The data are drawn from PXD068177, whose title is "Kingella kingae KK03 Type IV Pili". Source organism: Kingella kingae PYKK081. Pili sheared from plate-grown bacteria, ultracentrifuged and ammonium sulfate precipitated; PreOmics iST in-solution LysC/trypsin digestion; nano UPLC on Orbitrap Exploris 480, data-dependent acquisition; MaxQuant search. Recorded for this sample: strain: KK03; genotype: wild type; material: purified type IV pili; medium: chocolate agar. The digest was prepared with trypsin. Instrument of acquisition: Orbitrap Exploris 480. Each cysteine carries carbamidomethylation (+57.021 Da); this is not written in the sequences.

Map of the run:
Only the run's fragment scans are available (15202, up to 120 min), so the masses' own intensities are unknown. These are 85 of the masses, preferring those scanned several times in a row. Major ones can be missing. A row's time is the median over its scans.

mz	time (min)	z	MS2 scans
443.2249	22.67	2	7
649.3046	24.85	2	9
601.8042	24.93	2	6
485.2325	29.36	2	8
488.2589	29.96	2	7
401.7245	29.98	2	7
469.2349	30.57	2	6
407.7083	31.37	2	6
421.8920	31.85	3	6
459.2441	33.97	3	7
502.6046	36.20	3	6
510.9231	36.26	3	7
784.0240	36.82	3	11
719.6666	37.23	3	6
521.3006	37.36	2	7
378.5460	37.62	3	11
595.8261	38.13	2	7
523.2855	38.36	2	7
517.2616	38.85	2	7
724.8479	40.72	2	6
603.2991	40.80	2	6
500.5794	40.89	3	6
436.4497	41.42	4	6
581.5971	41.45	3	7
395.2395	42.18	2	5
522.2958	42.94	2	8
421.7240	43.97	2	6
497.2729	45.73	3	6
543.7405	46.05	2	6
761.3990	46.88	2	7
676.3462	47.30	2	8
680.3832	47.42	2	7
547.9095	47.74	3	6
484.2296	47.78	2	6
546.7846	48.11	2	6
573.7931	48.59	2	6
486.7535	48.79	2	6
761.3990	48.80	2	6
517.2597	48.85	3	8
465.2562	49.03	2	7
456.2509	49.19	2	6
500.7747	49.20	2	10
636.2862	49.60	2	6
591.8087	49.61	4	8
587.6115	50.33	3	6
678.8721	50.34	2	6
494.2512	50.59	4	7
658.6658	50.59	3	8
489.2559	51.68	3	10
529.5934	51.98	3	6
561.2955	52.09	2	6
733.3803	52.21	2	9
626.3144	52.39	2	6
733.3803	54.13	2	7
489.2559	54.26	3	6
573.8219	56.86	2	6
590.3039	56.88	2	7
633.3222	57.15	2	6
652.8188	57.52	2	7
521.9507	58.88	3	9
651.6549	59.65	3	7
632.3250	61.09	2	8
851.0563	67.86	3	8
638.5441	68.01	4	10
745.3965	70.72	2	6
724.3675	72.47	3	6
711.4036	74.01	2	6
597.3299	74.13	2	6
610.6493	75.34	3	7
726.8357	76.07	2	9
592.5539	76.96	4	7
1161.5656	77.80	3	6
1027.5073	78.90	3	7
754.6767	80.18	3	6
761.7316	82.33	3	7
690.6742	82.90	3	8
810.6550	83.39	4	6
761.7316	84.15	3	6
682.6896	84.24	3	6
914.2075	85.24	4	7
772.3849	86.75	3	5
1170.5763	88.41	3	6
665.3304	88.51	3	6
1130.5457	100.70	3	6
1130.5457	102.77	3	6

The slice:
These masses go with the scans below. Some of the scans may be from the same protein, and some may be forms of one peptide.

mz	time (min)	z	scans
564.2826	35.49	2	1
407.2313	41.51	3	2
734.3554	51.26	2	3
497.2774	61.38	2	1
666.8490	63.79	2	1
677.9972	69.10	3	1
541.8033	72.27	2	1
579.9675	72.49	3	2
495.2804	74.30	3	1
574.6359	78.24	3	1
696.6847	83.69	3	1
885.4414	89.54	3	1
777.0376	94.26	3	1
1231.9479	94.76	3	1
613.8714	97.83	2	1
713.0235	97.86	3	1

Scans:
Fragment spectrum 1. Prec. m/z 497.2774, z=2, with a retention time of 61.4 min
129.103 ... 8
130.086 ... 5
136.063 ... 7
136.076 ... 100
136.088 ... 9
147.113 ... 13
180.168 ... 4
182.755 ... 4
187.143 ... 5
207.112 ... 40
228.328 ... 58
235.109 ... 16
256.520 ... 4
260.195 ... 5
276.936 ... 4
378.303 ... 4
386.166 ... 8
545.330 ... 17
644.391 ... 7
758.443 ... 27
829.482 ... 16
Putative peptide: YANVGDIIK isolated at M+1
Est. probability: 99%
Fragment ions: {"y1-H2O": 129.103, "y1-NH3": 130.086, "imm. Y": 136.076, "y1": 147.113, "a2": 207.112, "b2": 235.109, "y2": 260.195, "int(NVGD)": 386.166, "y5": 545.330, "y6": 644.391, "y7": 758.443, "y8": 829.482}

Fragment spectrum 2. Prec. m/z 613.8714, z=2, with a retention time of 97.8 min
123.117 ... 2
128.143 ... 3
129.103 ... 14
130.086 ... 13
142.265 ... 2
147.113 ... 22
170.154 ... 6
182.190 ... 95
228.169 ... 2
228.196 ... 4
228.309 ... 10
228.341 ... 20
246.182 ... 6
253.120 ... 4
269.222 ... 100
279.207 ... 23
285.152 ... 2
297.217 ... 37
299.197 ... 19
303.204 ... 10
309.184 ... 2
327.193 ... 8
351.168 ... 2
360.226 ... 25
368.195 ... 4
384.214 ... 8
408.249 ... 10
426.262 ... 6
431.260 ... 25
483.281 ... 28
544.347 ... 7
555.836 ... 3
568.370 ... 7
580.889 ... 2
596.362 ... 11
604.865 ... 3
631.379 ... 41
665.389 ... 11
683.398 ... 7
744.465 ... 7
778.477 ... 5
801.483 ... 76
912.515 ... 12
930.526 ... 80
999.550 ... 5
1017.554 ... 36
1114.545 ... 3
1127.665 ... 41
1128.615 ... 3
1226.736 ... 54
Putative peptide: no reliable match

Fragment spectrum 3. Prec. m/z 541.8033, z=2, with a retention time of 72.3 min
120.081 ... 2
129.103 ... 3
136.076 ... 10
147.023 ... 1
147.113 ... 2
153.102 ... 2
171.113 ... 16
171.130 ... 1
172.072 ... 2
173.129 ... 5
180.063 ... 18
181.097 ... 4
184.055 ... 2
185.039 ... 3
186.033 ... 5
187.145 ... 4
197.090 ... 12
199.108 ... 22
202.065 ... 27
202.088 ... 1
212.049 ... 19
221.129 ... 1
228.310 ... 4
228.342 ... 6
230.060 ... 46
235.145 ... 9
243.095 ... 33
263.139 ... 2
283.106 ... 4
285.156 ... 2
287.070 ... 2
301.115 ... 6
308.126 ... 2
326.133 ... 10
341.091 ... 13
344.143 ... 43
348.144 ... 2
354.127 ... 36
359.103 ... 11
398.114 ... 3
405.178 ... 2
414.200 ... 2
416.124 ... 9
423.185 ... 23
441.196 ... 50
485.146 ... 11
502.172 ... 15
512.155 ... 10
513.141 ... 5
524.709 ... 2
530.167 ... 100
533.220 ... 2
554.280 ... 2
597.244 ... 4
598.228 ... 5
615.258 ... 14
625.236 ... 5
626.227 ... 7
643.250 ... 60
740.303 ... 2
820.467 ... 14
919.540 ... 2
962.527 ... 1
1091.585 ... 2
Putative peptide: YVGNLTFIR
Est. probability: 90%
Fragment ions: {"imm. F": 120.081, "imm. Y": 136.076, "a2": 235.145, "b2": 263.139, "y7": 820.467, "y8": 919.540}

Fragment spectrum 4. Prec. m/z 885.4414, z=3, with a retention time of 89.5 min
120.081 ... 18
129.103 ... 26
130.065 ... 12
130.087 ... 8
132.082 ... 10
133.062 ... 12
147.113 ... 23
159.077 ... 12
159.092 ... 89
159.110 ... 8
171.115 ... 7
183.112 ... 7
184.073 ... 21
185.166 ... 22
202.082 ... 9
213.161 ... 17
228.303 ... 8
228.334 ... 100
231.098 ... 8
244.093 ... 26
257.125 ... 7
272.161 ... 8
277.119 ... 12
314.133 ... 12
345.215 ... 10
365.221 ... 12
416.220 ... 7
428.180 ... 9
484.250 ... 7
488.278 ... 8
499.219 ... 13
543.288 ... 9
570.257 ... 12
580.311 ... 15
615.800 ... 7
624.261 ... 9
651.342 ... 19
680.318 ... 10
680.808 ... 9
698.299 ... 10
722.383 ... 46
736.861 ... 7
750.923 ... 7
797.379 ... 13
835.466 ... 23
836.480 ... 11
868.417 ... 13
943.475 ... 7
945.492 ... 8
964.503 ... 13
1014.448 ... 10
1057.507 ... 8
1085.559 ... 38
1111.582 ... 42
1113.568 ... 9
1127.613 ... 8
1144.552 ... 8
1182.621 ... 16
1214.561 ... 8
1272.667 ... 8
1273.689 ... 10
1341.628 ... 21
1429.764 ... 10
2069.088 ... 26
Putative peptide: LVFGSSHDVDSSQLAFELAASQAFK
Est. probability: 99%
Fragment ions: {"imm. F": 120.081, "y1-H2O": 129.103, "y1-NH3": 130.087, "y1": 147.113, "y3++": 183.112, "a2": 185.166, "b2": 213.161, "y3": 365.221, "y5": 580.311, "y6": 651.342, "b13++": 680.318, "y7": 722.383, "b14++": 736.861, "y8": 835.466, "y9": 964.503, "b10": 1057.507, "y10": 1111.582, "y11": 1182.621, "b13-H2O": 1341.628}

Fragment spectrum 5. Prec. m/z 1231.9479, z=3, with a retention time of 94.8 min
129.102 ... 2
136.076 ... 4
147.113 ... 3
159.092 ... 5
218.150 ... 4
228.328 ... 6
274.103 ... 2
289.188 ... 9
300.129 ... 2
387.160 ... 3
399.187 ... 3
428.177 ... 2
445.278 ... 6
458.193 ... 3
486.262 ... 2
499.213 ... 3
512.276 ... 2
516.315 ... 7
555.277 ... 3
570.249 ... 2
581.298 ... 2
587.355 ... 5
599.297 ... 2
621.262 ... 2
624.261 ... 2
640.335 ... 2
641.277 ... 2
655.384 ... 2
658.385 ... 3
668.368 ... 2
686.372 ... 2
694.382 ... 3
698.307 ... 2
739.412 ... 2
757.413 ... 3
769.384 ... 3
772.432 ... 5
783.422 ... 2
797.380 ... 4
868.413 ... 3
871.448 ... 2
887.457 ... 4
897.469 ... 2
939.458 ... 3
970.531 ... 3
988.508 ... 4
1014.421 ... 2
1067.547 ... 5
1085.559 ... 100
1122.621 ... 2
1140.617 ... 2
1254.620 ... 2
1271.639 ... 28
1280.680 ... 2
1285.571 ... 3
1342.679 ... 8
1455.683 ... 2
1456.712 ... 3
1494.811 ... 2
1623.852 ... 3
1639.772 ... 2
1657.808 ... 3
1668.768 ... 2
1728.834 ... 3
Putative peptide: none found

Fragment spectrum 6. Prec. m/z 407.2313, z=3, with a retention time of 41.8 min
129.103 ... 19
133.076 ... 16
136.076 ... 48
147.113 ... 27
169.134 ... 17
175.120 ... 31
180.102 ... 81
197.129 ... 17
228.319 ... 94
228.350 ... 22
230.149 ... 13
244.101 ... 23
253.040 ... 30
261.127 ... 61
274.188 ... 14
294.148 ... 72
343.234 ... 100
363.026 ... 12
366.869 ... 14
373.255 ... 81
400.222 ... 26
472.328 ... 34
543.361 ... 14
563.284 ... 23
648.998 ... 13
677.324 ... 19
Putative peptide: KGDVYNAVVVR
Est. probability: 99%
Fragment ions: {"imm. Y": 136.076, "y1": 175.120, "y2": 274.188, "y3": 373.255, "b4": 400.222, "y4": 472.328, "y5": 543.361, "b5": 563.284, "b6": 677.324}

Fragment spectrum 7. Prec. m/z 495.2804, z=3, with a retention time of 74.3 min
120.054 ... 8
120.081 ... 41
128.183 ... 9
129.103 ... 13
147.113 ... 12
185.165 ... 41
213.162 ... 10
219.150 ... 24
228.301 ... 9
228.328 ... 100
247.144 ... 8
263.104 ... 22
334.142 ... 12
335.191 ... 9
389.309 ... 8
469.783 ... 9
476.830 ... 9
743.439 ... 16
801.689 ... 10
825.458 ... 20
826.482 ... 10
Putative peptide: LVFDALGVHNISAK
Est. probability: 90%
Fragment ions: {"imm. F": 120.081, "y1-H2O": 129.103, "y1": 147.113, "a2": 185.165, "b2": 213.162, "int(FDA)": 334.142, "y6++": 335.191, "y9++": 469.783, "y8": 825.458}

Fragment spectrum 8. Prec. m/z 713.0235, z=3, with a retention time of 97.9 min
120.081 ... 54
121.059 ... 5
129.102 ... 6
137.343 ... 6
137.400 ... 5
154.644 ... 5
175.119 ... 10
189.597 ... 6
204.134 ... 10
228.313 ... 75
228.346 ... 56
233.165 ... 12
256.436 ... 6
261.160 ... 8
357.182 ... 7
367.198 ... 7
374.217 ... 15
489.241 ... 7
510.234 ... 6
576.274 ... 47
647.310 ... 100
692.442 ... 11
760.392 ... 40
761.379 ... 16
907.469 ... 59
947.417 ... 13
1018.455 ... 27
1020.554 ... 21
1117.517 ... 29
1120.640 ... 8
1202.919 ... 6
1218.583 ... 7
Putative peptide: FGEAQDIADAVLFLASDQAR
Est. probability: 99%
Fragment ions: {"imm. F": 120.081, "y1": 175.119, "int(LF-CO)": 233.165, "int(LF)": 261.160, "y3-NH3": 357.182, "y3": 374.217, "y4": 489.241, "y5": 576.274, "y6": 647.310, "y7": 760.392, "y8": 907.469, "b9": 947.417, "b10": 1018.455, "y9": 1020.554, "b11": 1117.517}

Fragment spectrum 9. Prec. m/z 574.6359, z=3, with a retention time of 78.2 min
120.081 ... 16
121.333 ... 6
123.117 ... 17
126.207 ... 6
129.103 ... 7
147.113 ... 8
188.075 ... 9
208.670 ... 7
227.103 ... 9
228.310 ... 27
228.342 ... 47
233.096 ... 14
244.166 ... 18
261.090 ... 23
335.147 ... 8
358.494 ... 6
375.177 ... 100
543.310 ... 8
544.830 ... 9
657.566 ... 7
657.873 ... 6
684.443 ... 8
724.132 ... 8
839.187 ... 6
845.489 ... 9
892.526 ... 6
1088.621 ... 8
Putative peptide: MEFPEPVIHVAVEPK
Est. probability: 99%
Fragment ions: {"imm. F": 120.081, "y1-H2O": 129.103, "y1": 147.113, "a2": 233.096, "y2": 244.166, "b2": 261.090, "y5": 543.310, "y10++": 544.830, "y12++": 657.873, "y8": 892.526}

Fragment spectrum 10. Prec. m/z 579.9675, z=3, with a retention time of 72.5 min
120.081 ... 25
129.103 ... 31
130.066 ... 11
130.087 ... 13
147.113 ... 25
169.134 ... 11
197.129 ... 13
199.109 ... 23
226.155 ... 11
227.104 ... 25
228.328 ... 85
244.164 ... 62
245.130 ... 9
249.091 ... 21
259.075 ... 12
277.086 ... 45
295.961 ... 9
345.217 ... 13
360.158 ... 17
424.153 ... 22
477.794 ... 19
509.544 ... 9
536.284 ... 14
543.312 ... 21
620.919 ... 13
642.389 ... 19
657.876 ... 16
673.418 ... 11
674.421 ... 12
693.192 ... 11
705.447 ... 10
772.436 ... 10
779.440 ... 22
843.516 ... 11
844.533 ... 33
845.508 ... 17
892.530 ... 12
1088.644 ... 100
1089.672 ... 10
Against scan 9, the neutral mass is about 15.99 Da heavier. The peaks in common include scan 9's y1, y2, y5, y8 and y12++. Moved by the same mass: scan 9's b2 to 277.086.
Putative peptide: M(+15.99)EFPEPVIHVAVEPK
Est. probability: 99%
Fragment ions: {"imm. F": 120.081, "y1-H2O": 129.103, "y1-NH3": 130.087, "y1": 147.113, "int(PV-CO)": 169.134, "int(PV)": 197.129, "int(PE-CO)": 199.109, "y2-H2O": 226.155, "int(PE)": 227.104, "y2": 244.164, "int(FP)": 245.130, "a2": 249.091, "b2-H2O": 259.075, "b2": 277.086, "b3-CH4SO": 360.158, "b3": 424.153, "y5": 543.312, "y6": 642.389, "y12++": 657.876, "y7": 779.440, "y8": 892.530, "y10": 1088.644}

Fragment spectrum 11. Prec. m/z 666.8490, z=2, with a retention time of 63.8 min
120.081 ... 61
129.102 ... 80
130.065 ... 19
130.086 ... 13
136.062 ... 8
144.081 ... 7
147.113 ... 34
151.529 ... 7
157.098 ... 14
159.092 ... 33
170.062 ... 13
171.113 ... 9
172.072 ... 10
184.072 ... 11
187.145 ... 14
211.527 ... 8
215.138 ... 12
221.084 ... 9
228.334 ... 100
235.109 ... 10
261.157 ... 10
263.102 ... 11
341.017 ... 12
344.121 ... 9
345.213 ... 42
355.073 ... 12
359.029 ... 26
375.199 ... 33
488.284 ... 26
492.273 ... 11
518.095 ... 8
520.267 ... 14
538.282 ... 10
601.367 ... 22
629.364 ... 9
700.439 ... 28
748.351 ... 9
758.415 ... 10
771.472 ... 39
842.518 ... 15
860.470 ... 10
Putative peptide: FDNNAAVLLNNK
Est. probability: 99%
Fragment ions: {"imm. F": 120.081, "y1-H2O": 129.102, "y1-NH3": 130.086, "y1": 147.113, "a2": 235.109, "y2": 261.157, "b2": 263.102, "int(DNN)": 344.121, "y3": 375.199, "y4": 488.284, "y5": 601.367, "y6": 700.439, "y7": 771.472, "y8": 842.518}

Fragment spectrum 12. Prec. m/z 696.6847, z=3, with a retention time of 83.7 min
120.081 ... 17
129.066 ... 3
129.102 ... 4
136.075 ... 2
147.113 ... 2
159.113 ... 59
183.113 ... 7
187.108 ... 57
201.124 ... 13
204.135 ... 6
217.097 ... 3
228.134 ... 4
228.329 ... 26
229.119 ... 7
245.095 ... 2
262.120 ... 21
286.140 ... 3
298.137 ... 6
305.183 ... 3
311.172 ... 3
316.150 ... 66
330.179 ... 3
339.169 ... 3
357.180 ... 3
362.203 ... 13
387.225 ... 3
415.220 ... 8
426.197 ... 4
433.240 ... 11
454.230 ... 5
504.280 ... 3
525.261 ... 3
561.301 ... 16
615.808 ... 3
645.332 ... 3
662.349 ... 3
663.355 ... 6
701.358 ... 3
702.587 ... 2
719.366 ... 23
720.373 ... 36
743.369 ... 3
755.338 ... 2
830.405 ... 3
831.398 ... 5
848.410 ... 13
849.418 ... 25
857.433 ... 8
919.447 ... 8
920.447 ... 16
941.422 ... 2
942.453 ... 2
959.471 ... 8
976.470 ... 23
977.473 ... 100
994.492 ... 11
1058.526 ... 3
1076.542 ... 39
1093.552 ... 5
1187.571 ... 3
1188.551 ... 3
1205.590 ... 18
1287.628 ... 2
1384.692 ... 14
Putative peptide: FNIIDTPGHVDFTVEVER
Est. probability: 90%
Fragment ions: {"imm. F": 120.081, "b2-NH3": 245.095, "b2": 262.120, "y10++": 615.808, "y13++": 743.369, "y15-H2O++": 848.410, "y15++": 857.433, "y8-H2O": 976.470, "b9-H2O": 977.473, "y8": 994.492, "b10-H2O": 1076.542, "y9": 1093.552, "y11": 1287.628, "y12": 1384.692}
Probably mixed in: SVEVGAEGTGAAGTGK (2+), giving y1 147.113, b2 187.108, y2 204.135, y3 305.183, b3 316.150, y4 362.203, b4 415.220, y5 433.240, y6 504.280, y7 561.301, y8 662.349, y9 719.366, y11 919.447

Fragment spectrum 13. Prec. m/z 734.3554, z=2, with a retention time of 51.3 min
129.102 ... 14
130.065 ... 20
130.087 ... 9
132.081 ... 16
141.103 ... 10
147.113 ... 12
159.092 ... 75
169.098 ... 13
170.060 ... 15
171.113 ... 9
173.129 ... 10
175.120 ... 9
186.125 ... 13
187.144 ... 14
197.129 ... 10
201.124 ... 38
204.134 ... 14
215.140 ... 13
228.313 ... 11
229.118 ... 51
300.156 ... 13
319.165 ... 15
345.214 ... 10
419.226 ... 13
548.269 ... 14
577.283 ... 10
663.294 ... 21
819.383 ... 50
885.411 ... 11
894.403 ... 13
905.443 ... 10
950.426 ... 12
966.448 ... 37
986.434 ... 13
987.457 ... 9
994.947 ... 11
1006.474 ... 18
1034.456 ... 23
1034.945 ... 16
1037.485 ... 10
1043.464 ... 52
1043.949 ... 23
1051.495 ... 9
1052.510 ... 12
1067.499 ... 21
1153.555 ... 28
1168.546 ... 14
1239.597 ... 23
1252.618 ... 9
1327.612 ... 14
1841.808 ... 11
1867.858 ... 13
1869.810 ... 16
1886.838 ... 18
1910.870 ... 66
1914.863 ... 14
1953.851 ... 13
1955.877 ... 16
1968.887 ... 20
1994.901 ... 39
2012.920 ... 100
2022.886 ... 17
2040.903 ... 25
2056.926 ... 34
Putative peptide: no confident match

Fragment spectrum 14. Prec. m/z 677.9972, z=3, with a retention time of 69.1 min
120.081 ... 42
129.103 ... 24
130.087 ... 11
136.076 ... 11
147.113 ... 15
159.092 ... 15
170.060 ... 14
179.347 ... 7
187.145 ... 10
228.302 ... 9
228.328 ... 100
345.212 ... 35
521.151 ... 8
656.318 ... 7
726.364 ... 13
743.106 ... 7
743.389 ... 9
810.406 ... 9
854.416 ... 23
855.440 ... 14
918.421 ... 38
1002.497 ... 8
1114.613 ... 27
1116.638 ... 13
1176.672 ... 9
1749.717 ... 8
Putative peptide: unknown

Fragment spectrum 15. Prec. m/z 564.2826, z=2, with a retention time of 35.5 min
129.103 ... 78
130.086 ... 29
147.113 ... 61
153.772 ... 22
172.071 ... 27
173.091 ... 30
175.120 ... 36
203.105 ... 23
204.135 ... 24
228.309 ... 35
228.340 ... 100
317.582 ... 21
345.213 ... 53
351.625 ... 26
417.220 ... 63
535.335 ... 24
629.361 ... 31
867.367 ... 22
Putative peptide: unidentified

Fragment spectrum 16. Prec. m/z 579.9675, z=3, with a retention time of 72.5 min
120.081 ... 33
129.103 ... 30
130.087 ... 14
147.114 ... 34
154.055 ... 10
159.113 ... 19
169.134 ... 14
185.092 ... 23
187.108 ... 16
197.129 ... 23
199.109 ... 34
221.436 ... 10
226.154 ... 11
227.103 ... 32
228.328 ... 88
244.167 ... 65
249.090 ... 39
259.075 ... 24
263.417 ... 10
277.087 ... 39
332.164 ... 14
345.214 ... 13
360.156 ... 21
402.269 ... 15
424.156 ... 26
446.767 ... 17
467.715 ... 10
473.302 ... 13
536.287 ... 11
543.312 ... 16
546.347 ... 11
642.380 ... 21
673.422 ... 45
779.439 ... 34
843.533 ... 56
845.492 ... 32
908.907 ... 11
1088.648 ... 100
Same precursor as scan 10 and at about the same time. Shared peaks include that scan's b2, b3, y1, y2, y5, y6, y7 and y10.
Putative peptide: M(+15.99)EFPEPVIHVAVEPK
Est. probability: 99%
Fragment ions: {"imm. F": 120.081, "y1-H2O": 129.103, "y1-NH3": 130.087, "y1": 147.114, "int(PV-CO)": 169.134, "y3++": 187.108, "int(PV)": 197.129, "int(PE-CO)": 199.109, "y2-H2O": 226.154, "int(PE)": 227.103, "y2": 244.167, "a2": 249.090, "b2-H2O": 259.075, "b2": 277.087, "b3-CH4SO": 360.156, "b3": 424.156, "y8++": 446.767, "y5": 543.312, "y6": 642.380, "y7": 779.439, "y10": 1088.648}

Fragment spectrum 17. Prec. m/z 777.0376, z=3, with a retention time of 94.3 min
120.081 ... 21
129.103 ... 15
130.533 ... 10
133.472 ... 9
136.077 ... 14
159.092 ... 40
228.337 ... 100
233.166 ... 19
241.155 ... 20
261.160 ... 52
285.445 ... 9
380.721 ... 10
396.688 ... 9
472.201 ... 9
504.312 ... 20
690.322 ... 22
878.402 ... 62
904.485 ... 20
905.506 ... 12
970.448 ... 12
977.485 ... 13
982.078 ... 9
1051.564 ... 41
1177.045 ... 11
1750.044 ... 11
Putative peptide: GTTFTYGDIPADLVSTAEEWR
Est. probability: 60%
Fragment ions: {"imm. F": 120.081, "imm. Y": 136.077, "imm. W": 159.092, "y5": 690.322, "y7": 878.402, "y8": 977.485}

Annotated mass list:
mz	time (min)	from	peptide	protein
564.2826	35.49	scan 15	unknown	-
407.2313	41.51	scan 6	KGDVYNAVVVR	rplN
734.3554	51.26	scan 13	unknown	-
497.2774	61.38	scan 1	YANVGDIIK isolated at M+1	rplN
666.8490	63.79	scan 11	FDNNAAVLLNNK	rplN
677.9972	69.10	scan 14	unknown	-
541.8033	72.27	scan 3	YVGNLTFIR	fusA
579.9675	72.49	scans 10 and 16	M(+15.99)EFPEPVIHVAVEPK	fusA
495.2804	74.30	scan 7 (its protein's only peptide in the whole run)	LVFDALGVHNISAK	rpsE (rests on one peptide)
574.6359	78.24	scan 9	MEFPEPVIHVAVEPK	fusA
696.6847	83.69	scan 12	FNIIDTPGHVDFTVEVER	fusA
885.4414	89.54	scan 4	LVFGSSHDVDSSQLAFELAASQAFK	fusA
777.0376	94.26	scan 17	GTTFTYGDIPADLVSTAEEWR (uncertain)	fusA, if the peptide is right
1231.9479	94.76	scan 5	unknown	-
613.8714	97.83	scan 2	unknown	-
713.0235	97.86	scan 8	FGEAQDIADAVLFLASDQAR	3-oxoacyl-[acyl-carrier-protein] reductase (A0AAX2J5S8)

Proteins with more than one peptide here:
- Scans 1, 6 and 11: 3 peptides of Large ribosomal subunit protein uL14 (rplN, A0AAX2J1L6). These scans cover residues 32-40, 54-64 and 79-90 of its 122 residues.
- Scans 3, 4, 9, 10, 12 and 16: 4 peptides of Elongation factor G (fusA, A0AAX2J1M0). These scans cover residues 84-101, 327-335, 407-421 and 573-597 of its 700 residues. Scan 17 may belong here too.